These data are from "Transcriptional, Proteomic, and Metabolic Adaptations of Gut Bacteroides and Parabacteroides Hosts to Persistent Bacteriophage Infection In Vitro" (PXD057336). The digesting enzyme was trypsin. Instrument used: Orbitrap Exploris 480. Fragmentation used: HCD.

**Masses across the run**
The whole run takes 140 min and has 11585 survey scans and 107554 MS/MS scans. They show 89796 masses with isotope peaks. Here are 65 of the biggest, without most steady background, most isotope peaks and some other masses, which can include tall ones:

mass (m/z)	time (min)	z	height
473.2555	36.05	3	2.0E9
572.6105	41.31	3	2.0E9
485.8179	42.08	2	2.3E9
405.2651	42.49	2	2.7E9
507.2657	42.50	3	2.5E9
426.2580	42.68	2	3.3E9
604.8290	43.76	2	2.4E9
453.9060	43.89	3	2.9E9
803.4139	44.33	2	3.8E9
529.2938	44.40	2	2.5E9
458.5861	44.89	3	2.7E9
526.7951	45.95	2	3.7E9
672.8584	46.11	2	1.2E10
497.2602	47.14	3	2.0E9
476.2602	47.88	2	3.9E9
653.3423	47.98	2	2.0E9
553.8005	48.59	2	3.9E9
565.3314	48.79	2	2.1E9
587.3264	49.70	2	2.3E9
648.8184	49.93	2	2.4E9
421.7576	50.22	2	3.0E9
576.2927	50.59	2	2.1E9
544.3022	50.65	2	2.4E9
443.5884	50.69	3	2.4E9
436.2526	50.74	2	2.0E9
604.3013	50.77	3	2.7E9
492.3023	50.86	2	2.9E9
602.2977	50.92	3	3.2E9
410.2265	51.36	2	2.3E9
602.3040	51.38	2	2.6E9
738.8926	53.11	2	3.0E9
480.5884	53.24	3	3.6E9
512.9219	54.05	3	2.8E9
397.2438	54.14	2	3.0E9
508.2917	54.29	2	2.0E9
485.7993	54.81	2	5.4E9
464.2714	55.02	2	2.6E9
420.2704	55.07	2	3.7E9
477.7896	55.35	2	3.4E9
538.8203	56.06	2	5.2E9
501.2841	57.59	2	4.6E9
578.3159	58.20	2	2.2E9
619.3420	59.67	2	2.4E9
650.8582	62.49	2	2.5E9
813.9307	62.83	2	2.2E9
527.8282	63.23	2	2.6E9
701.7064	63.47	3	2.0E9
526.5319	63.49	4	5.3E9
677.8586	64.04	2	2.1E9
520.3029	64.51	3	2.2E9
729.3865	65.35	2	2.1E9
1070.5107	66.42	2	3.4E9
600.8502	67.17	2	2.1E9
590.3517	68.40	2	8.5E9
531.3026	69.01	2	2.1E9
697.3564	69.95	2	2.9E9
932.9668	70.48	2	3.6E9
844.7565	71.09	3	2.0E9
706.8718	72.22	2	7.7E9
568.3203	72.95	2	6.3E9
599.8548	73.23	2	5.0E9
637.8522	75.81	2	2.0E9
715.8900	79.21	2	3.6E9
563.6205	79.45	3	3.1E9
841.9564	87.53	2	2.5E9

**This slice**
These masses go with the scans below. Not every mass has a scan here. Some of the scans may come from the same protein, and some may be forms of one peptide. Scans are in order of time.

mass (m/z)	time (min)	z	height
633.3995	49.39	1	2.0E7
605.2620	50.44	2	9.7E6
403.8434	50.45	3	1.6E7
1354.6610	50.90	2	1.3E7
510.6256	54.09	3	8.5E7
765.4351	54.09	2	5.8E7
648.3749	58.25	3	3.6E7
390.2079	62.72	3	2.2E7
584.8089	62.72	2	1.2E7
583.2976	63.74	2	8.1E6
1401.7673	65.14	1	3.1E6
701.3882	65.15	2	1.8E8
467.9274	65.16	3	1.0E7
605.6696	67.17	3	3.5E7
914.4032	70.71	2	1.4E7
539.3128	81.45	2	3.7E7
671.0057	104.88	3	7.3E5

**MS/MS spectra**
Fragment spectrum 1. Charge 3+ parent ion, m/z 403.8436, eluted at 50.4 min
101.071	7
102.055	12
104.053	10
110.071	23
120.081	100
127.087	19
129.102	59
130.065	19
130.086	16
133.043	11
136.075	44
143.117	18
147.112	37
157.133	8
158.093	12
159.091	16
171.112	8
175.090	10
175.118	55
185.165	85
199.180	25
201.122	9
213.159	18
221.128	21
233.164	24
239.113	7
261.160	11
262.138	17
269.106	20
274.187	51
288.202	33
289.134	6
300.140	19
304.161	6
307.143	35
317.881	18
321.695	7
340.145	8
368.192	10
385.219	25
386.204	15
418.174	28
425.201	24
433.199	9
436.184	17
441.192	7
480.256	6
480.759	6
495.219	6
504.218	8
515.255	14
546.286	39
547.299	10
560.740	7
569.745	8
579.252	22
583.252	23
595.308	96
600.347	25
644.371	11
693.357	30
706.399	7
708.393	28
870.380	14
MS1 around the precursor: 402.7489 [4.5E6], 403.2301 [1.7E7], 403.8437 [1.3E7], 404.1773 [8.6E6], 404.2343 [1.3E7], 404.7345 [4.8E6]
Top hit: AMHTWFEC(+57.02)K
Certainty: secure, 99%
Protein: DUF4494 domain-containing protein (DW712_22415, A0A3E4I5N9, Bacteroides intestinalis)
What each peak is:
mz,ion
102.055,E immonium
104.053,M immonium
110.071,H immonium
120.081,F immonium
129.102,y(1)-H2O
130.086,y(1)-NH3
133.043,C(cam) immonium
147.112,y(1)
159.091,W immonium
175.090,a(2)
289.134,y(2)-H2O
307.143,y(2)
340.145,b(3)
418.174,y(3)-H2O
436.184,y(3)
441.192,b(4)
495.219,y(7)-H2O^2+
504.218,y(7)^2+
560.740,y(8)-H2O^2+
569.745,y(8)^2+
583.252,y(4)
870.380,y(6)

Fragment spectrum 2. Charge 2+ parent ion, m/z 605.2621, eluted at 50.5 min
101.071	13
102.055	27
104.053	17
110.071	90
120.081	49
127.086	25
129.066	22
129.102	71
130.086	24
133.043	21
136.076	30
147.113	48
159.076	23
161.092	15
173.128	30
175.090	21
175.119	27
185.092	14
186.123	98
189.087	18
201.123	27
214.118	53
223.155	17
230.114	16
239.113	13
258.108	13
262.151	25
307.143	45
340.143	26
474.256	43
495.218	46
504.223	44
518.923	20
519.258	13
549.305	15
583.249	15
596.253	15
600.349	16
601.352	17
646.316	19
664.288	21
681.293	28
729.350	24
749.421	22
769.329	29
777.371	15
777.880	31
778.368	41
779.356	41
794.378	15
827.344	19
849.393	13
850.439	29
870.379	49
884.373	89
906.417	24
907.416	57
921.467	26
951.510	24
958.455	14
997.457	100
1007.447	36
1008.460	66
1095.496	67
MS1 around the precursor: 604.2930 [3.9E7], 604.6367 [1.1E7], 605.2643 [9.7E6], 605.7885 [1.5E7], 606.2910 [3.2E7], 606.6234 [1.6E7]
The same neutral mass as scan 1, in a different charge state and at about the same time. The peaks in common include that scan's b(3), y(1), y(2), y(4), y(6) and y(7)^2+.
Top hit: AMHTWFEC(+57.02)K
Certainty: secure, 99%
Protein: DUF4494 domain-containing protein (DW712_22415, A0A3E4I5N9, Bacteroides intestinalis)
What each peak is:
mz,ion
102.055,E immonium
104.053,M immonium
110.071,H immonium
120.081,F immonium
129.102,y(1)-H2O
130.086,y(1)-NH3
133.043,C(cam) immonium
147.113,y(1)
175.090,a(2)
307.143,y(2)
340.143,b(3)
495.218,y(7)-H2O^2+
504.223,y(7)^2+
583.249,y(4)
596.253,parent-H2O^2+
769.329,y(5)
870.379,y(6)
1007.447,y(7)

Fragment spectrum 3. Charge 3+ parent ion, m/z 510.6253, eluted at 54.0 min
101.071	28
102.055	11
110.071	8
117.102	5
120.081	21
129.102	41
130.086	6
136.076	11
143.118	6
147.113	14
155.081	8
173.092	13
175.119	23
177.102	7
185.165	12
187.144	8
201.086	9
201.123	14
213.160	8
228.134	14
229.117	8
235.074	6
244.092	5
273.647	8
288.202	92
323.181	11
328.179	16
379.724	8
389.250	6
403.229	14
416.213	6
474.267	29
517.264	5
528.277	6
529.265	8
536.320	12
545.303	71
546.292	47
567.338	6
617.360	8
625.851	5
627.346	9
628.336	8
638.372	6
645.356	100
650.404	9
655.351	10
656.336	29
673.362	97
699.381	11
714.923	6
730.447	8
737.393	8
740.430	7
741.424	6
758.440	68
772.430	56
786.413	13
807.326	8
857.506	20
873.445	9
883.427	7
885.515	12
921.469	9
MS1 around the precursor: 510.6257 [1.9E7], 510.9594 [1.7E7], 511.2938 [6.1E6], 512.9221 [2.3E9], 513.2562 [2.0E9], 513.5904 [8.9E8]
Top hit: KTSTQVLVQAADLR
Certainty: secure, 99%
Protein: DUF4494 domain-containing protein (DW712_22415, A0A3E4I5N9, Bacteroides intestinalis)
What each peak is:
mz,ion
101.071,Q immonium
175.119,y(1)
185.165,internal-VL-CO
201.123,internal-DL-CO
213.160,internal-VL
228.134,internal-QV
229.117,internal-DL
273.647,b(5)^2+
288.202,y(2)
323.181,b(6)^2+
328.179,y(6)-H2O^2+
379.724,b(7)^2+
403.229,y(3)
416.213,internal-STQV
474.267,y(4)
528.277,b(5)-H2O
529.265,b(5)-NH3
545.303,y(5)
546.292,b(5)
617.360,a(6)
627.346,b(6)-H2O
645.356,b(6)
655.351,y(6)-H2O
656.336,y(6)-NH3
673.362,y(6)
730.447,a(7)
740.430,b(7)-H2O
758.440,b(7)
772.430,y(7)
857.506,b(8)
885.515,y(8)
Apparently also in the isolation window: M(+15.99)SSYFLTR (2+), giving b(2) 235.074, y(3) 389.250, y(4) 536.320, y(5) 699.381, y(6) 786.413, y(7) 873.445

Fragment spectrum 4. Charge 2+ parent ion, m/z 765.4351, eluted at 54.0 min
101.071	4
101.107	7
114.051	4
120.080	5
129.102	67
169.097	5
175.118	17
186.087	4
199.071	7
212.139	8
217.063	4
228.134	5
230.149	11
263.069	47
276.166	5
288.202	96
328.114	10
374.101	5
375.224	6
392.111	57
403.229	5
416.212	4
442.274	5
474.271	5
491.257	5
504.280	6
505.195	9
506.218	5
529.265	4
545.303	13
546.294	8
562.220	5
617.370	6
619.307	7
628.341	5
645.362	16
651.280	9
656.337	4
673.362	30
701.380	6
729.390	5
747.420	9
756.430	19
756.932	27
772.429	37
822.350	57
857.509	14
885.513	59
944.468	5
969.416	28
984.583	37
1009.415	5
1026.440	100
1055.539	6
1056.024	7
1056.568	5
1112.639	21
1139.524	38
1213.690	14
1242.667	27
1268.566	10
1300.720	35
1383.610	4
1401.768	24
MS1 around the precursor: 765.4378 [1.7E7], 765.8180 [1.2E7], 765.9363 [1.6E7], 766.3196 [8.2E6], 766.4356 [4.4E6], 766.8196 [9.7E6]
Same neutral mass as scan 3, at another charge and at about the same time. Shared peaks include that scan's y(1), y(2), y(3), y(4), y(5), y(6), y(7) and y(8).
Top hit: KTSTQVLVQAADLR
Certainty: secure, 99%
Protein: DUF4494 domain-containing protein (DW712_22415, A0A3E4I5N9, Bacteroides intestinalis)
What each peak is:
mz,ion
101.071,Q immonium
101.107,a(1)
175.118,y(1)
212.139,b(2)-H2O
228.134,internal-QV
230.149,b(2)
288.202,y(2)
403.229,y(3)
416.212,internal-STQV
474.271,y(4)
529.265,b(5)-NH3
545.303,y(5)
645.362,b(6)
656.337,y(6)-NH3
673.362,y(6)
756.430,parent-H2O^2+
756.932,parent-H2O^2+ M+1
772.429,y(7)
857.509,b(8)
885.513,y(8)
984.583,y(9)
1112.639,y(10)
1213.690,y(11)
1242.667,b(12)
1300.720,y(12)
1401.768,y(13)
Apparently also in the isolation window: M(+15.99)DELGFGNC(+57.02)TNTR (2+), giving b(2) 263.069, y(2) 276.166, b(3) 392.111, y(4) 491.257, b(4) 505.195, b(5) 562.220, y(7) 822.350, y(8) 969.416, y(9) 1026.440, y(10) 1139.524, y(11) 1268.566

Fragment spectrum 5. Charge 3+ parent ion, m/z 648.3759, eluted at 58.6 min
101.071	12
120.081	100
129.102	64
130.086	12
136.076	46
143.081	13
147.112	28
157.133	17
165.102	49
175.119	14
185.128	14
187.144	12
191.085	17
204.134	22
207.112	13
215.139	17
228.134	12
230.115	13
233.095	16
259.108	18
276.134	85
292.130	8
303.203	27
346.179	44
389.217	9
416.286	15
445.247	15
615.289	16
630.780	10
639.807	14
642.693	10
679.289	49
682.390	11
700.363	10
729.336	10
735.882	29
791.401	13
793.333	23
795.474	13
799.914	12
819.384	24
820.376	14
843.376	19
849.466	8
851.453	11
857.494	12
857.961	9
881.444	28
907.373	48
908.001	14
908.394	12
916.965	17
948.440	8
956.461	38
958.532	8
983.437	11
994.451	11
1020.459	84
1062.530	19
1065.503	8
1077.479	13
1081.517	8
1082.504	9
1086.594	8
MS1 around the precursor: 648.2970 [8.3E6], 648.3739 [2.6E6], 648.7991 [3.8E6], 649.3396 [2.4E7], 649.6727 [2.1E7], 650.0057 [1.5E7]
Compared with scan 4, the neutral mass is about 413.25 Da heavier. Shared peaks include scan 4's b(8). Shifted by that mass: scan 4's y(5) to 958.532 (y(9) here), y(6) to 1086.594 (y(10) here).
Top hit: KTSTQVLVQAADLRDAVK
Certainty: probable, 90%
Protein: DUF4494 domain-containing protein (DW712_22415, A0A3E4I5N9, Bacteroides intestinalis)
What each peak is:
mz,ion
101.071,Q immonium
129.102,y(1)-H2O
130.086,y(1)-NH3
147.112,y(1)
642.693,parent-NH3^3+
849.466,b(16)^2+
857.494,b(8)
908.001,y(17)^2+
958.532,y(9)
1086.594,y(10)
Apparently also in the isolation window: FQLNNPM(+15.99)MER (2+), giving y(1) 175.119, b(2) 276.134, b(3) 389.217, y(5) 679.289, y(6) 793.333, y(7) 907.373, y(8) 1020.459

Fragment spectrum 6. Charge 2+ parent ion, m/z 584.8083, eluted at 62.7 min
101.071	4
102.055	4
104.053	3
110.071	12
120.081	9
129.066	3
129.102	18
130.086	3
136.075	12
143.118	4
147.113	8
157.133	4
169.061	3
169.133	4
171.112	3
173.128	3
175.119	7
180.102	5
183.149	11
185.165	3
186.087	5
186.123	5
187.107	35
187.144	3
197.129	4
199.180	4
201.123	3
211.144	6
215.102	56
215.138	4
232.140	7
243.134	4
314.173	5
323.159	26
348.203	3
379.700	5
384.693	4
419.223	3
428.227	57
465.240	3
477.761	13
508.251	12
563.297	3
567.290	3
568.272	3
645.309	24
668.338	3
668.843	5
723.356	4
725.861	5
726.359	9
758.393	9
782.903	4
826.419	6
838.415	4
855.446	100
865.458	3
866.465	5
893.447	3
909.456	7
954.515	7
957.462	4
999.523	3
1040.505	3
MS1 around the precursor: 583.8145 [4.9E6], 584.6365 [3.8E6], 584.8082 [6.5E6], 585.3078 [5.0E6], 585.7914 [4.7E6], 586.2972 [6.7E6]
Top hit: DVVPIHFEGR
Certainty: probable, 90%
Runners-up: DVVPLHFEGR (outside chance, 10%)
I/L variants: identical fragment masses.
Protein: Putative acyltransferase ACT14924-like acyltransferase domain-containing protein (BILFYP9_04162, A0A6N2X3U5, Bacteroides intestinalis)
What each peak is for the leading candidate:
mz,ion
102.055,E immonium
110.071,H immonium
120.081,F immonium
169.133,internal-VP-CO
175.119,y(1)
183.149,internal-PI-CO
187.107,a(2)
197.129,internal-VP
211.144,internal-PI
215.102,b(2)
232.140,y(2)
314.173,b(3)
323.159,y(5)^2+
348.203,internal-PIH
379.700,y(6)^2+
419.223,y(7)-H2O^2+
428.227,y(7)^2+
477.761,y(8)^2+
508.251,y(4)
645.309,y(5)
758.393,y(6)
838.415,y(7)-NH3
855.446,y(7)
954.515,y(8)

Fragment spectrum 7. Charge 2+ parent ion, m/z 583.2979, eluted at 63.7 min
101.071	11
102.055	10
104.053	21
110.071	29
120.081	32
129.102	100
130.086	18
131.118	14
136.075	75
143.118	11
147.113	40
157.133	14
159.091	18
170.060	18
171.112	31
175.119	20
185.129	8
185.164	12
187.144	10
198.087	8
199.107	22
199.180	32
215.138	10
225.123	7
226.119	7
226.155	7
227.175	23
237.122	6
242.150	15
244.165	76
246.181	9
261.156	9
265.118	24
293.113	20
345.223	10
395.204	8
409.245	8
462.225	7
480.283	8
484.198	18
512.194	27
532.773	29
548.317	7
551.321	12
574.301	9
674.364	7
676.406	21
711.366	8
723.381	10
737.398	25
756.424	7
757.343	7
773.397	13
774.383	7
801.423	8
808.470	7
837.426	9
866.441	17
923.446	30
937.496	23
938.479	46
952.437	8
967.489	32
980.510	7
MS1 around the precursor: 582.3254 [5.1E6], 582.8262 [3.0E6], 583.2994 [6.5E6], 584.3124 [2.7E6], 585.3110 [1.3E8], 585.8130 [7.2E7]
Top hit: TPTEWAAYVK
Certainty: secure, 99%
Protein: Putative acyltransferase ACT14924-like acyltransferase domain-containing protein (BILFYP9_04162, A0A6N2X3U5, Bacteroides intestinalis)
What each peak is:
mz,ion
102.055,E immonium
129.102,y(1)-H2O
130.086,y(1)-NH3
136.075,Y immonium
147.113,y(1)
159.091,W immonium
171.112,a(2)
199.107,b(2)
246.181,y(2)
409.245,y(3)
480.283,y(4)
532.773,y(9)^2+
551.321,y(5)
737.398,y(6)
866.441,y(7)
967.489,y(8)

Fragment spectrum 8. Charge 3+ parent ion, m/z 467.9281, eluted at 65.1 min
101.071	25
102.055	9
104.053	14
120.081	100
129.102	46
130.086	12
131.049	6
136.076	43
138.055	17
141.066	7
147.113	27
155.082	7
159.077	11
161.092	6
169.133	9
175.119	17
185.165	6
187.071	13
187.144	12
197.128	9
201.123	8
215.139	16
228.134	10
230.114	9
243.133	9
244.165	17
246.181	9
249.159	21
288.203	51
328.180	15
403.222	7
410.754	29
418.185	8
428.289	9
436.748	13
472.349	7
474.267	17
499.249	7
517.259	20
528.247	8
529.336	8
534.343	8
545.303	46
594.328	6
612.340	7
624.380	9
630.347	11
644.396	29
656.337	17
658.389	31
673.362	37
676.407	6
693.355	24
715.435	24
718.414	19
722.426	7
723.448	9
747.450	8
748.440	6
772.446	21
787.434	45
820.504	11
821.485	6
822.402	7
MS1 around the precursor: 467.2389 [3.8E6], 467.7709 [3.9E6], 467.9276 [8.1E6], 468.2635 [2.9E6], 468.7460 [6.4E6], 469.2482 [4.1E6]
Against scan 3, this peptide measures about 128.09 Da lighter. The peaks in common include that scan's y(1), y(2), y(3), y(4), y(5), y(6) and y(7). Shifted by that mass: that scan's b(6) to 517.259 (b(5) here), b(7) to 630.347 (b(6) here).
Top hit: TSTQVLVQAADLR
Certainty: secure, 99%
Protein: DUF4494 domain-containing protein (DW712_22415, A0A3E4I5N9, Bacteroides intestinalis)
What each peak is:
mz,ion
101.071,Q immonium
161.092,a(2)
175.119,y(1)
288.203,y(2)
328.180,y(6)-H2O^2+
403.222,y(3)
418.185,b(4)
474.267,y(4)
499.249,b(5)-H2O
517.259,b(5)
545.303,y(5)
612.340,b(6)-H2O
630.347,b(6)
656.337,y(6)-NH3
673.362,y(6)
772.446,y(7)

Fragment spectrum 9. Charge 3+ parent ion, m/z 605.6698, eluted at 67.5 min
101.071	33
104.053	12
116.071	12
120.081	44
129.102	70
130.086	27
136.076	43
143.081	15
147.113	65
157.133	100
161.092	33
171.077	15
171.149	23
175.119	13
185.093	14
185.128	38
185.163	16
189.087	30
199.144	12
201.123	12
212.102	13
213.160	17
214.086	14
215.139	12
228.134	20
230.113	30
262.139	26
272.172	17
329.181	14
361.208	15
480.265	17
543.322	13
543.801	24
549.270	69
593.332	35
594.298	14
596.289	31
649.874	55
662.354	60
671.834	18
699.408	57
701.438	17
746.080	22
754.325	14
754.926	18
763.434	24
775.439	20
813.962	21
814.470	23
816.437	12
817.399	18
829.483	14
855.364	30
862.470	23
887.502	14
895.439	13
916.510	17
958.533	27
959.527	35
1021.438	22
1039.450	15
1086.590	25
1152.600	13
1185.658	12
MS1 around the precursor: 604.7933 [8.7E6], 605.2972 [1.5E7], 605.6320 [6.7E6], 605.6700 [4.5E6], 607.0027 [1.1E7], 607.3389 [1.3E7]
Relative to scan 5, the neutral mass is about 128.12 Da lighter. Recurring here: that scan's y(1), y(9) and y(10).
Top hit: TSTQVLVQAADLRDAVK
Certainty: secure, 99%
Protein: DUF4494 domain-containing protein (DW712_22415, A0A3E4I5N9, Bacteroides intestinalis)
What each peak is:
mz,ion
101.071,Q immonium
129.102,y(1)-H2O
130.086,y(1)-NH3
147.113,y(1)
161.092,a(2)
171.077,b(2)-H2O
189.087,b(2)
262.139,a(3)
329.181,internal-TQV
543.801,y(10)^2+
593.332,y(11)^2+
649.874,y(12)^2+
699.408,y(13)^2+
754.926,y(14)-NH3^2+
763.434,y(14)^2+
813.962,y(15)^2+
814.470,y(15)^2+ M+1
887.502,y(8)
958.533,y(9)
1086.590,y(10)
1185.658,y(11)
Apparently also in the isolation window: VVEHEC(+57.02)TPSILGMVDK (3+), giving b(2) 199.144, y(3) 361.208, y(5) 549.270, y(6) 662.354, y(7) 775.439, b(7) 855.364, y(8) 862.470, y(9) 959.527, b(9) 1039.450

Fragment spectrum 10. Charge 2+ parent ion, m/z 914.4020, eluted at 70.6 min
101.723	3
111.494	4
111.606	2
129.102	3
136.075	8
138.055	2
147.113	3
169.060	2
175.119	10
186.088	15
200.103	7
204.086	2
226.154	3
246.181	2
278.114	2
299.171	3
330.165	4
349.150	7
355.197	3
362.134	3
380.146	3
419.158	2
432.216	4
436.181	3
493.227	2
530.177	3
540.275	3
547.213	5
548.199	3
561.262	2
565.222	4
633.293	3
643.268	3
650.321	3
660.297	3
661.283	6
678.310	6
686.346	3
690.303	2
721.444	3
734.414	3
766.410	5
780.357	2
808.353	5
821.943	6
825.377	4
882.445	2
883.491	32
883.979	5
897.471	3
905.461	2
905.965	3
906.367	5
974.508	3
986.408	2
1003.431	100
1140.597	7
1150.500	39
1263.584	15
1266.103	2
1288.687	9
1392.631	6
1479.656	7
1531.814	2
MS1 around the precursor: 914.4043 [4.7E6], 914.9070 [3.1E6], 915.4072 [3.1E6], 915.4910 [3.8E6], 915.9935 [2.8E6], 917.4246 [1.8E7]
Top hit: ANYSELFPSEEEAADR
Certainty: secure, 99%
Protein: DUF4494 domain-containing protein (DW712_22415, A0A3E4I5N9, Bacteroides intestinalis)
What each peak is:
mz,ion
136.075,Y immonium
169.060,b(2)-NH3
175.119,y(1)
186.088,b(2)
278.114,internal-NY
330.165,internal-SEL
349.150,b(3)
362.134,internal-YSE-H2O
380.146,internal-YSE
419.158,b(4)-NH3
432.216,y(4)
436.181,b(4)
493.227,internal-YSEL
547.213,b(5)-H2O
548.199,b(5)-NH3
561.262,y(5)
565.222,b(5)
660.297,b(6)-H2O
661.283,b(6)-NH3
678.310,b(6)
690.303,y(6)
808.353,b(7)-NH3
825.377,b(7)
986.408,y(9)-NH3
1003.431,y(9)
1150.500,y(10)
1263.584,y(11)
1392.631,y(12)
1479.656,y(13)

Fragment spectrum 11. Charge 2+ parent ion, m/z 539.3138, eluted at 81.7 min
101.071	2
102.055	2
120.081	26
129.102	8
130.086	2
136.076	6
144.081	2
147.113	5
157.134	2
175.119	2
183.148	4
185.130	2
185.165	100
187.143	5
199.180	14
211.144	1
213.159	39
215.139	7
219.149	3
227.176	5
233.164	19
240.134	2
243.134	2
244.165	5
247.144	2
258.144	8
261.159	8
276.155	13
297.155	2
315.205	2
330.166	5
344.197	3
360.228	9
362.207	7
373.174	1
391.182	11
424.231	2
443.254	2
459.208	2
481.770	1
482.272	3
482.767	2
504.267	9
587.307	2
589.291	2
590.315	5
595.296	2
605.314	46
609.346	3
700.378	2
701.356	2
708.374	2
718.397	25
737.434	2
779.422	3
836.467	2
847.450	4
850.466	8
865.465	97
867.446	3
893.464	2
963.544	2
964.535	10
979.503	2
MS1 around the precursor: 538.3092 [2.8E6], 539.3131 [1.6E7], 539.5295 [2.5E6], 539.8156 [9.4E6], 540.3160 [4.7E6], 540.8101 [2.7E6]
Top hit: LVFITLDEK
Certainty: secure, 99%
Protein: DUF4494 domain-containing protein (DW712_22415, A0A3E4I5N9, Bacteroides intestinalis)
What each peak is:
mz,ion
102.055,E immonium
120.081,F immonium
129.102,y(1)-H2O
130.086,y(1)-NH3
147.113,y(1)
185.165,a(2)
187.143,internal-IT-CO
213.159,b(2)
215.139,internal-IT
219.149,internal-VF-CO
233.164,internal-FI-CO
247.144,internal-VF
258.144,y(2)-H2O
261.159,internal-FI
276.155,y(2)
330.166,internal-TLD
344.197,internal-FIT-H2O
360.228,b(3)
362.207,internal-FIT
373.174,y(3)-H2O
391.182,y(3)
424.231,y(7)-H2O^2+
459.208,internal-TLDE
482.767,y(8)^2+
504.267,y(4)
587.307,y(5)-H2O
605.314,y(5)
718.397,y(6)
847.450,y(7)-H2O
865.465,y(7)
964.535,y(8)

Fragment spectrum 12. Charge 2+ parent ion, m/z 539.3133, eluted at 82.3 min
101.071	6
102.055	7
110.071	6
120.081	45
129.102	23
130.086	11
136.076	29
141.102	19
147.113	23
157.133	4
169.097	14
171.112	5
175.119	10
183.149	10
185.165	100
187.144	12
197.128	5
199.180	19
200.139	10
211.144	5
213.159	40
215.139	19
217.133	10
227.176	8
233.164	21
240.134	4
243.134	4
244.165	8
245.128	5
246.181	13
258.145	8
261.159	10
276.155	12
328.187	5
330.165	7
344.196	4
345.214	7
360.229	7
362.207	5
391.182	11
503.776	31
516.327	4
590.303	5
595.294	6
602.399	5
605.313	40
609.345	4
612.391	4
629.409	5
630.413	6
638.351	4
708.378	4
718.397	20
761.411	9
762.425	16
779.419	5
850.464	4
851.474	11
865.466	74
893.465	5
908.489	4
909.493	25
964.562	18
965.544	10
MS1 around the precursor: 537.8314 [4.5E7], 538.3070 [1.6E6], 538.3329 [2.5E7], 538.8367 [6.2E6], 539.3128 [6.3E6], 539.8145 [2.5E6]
The same precursor as scan 11. Recurring here: that scan's b(2), b(3), y(1), y(2), y(3), y(5), y(6) and y(7).
Top hit: LVFITLDEK
Certainty: secure, 99%
Protein: DUF4494 domain-containing protein (DW712_22415, A0A3E4I5N9, Bacteroides intestinalis)
What each peak is:
mz,ion
102.055,E immonium
120.081,F immonium
129.102,y(1)-H2O
130.086,y(1)-NH3
147.113,y(1)
185.165,a(2)
187.144,internal-IT-CO
197.128,internal-IT-H2O
213.159,b(2)
215.139,internal-IT
233.164,internal-FI-CO
258.145,y(2)-H2O
261.159,internal-FI
276.155,y(2)
330.165,internal-TLD
344.196,internal-FIT-H2O
360.229,b(3)
362.207,internal-FIT
391.182,y(3)
605.313,y(5)
718.397,y(6)
865.466,y(7)

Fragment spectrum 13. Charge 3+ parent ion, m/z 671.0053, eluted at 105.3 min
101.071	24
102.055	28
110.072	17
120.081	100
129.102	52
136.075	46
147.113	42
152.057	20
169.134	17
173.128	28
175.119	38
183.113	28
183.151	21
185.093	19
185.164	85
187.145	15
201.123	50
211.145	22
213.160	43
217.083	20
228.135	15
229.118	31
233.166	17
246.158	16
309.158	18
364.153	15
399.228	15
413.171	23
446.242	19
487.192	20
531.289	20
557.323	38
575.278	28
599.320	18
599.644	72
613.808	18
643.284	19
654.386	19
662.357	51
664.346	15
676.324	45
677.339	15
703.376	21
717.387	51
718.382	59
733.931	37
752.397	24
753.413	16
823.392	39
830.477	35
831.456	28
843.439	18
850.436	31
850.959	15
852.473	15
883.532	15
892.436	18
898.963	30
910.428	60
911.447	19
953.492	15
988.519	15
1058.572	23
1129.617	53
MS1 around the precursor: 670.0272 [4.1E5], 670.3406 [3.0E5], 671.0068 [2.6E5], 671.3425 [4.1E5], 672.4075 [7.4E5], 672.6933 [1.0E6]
Top hit: VTEPYLVDALSFTEAEAR
Certainty: secure, 99%
Protein: DUF4494 domain-containing protein (DW712_22415, A0A3E4I5N9, Bacteroides intestinalis)
What each peak is:
mz,ion
102.055,E immonium
120.081,F immonium
136.075,Y immonium
173.128,a(2)
175.119,y(1)
183.113,b(2)-H2O
201.123,b(2)
246.158,y(2)
446.242,y(4)
575.278,y(5)
676.324,y(6)
703.376,b(6)
823.392,y(7)
910.428,y(8)

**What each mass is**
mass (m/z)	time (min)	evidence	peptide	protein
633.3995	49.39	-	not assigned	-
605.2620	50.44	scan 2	AMHTWFEC(+57.02)K	DUF4494 domain-containing protein (A0A3E4I5N9)
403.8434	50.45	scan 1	AMHTWFEC(+57.02)K	DUF4494 domain-containing protein (A0A3E4I5N9)
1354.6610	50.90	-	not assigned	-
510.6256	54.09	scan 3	KTSTQVLVQAADLR	DUF4494 domain-containing protein (A0A3E4I5N9)
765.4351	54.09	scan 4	KTSTQVLVQAADLR	DUF4494 domain-containing protein (A0A3E4I5N9)
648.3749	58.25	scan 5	KTSTQVLVQAADLRDAVK	DUF4494 domain-containing protein (A0A3E4I5N9)
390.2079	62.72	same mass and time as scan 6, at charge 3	DVVPIHFEGR	Putative acyltransferase ACT14924-like acyltransferase domain-containing protein (A0A6N2X3U5)
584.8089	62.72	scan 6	DVVPIHFEGR	Putative acyltransferase ACT14924-like acyltransferase domain-containing protein (A0A6N2X3U5)
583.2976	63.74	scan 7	TPTEWAAYVK	Putative acyltransferase ACT14924-like acyltransferase domain-containing protein (A0A6N2X3U5)
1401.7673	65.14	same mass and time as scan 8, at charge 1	TSTQVLVQAADLR	DUF4494 domain-containing protein (A0A3E4I5N9)
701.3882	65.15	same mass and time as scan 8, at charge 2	TSTQVLVQAADLR	DUF4494 domain-containing protein (A0A3E4I5N9)
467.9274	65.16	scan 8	TSTQVLVQAADLR	DUF4494 domain-containing protein (A0A3E4I5N9)
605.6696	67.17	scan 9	TSTQVLVQAADLRDAVK	DUF4494 domain-containing protein (A0A3E4I5N9)
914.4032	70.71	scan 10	ANYSELFPSEEEAADR	DUF4494 domain-containing protein (A0A3E4I5N9)
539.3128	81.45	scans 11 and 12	LVFITLDEK	DUF4494 domain-containing protein (A0A3E4I5N9)
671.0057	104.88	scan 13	VTEPYLVDALSFTEAEAR	DUF4494 domain-containing protein (A0A3E4I5N9)

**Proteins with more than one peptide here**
- Scans 1, 2, 3, 4, 5, 8, 9, 10, 11, 12 and 13: 8 peptides of DUF4494 domain-containing protein (DW712_22415, A0A3E4I5N9, Bacteroides intestinalis). These scans cover residues 2-10, 25-42, 63-78, 84-92 and 98-115 of its 154 residues.
- Scans 6 and 7: 2 peptides of Putative acyltransferase ACT14924-like acyltransferase domain-containing protein (BILFYP9_04162, A0A6N2X3U5, Bacteroides intestinalis). These scans cover residues 192-201 and 257-266 of its 272 residues.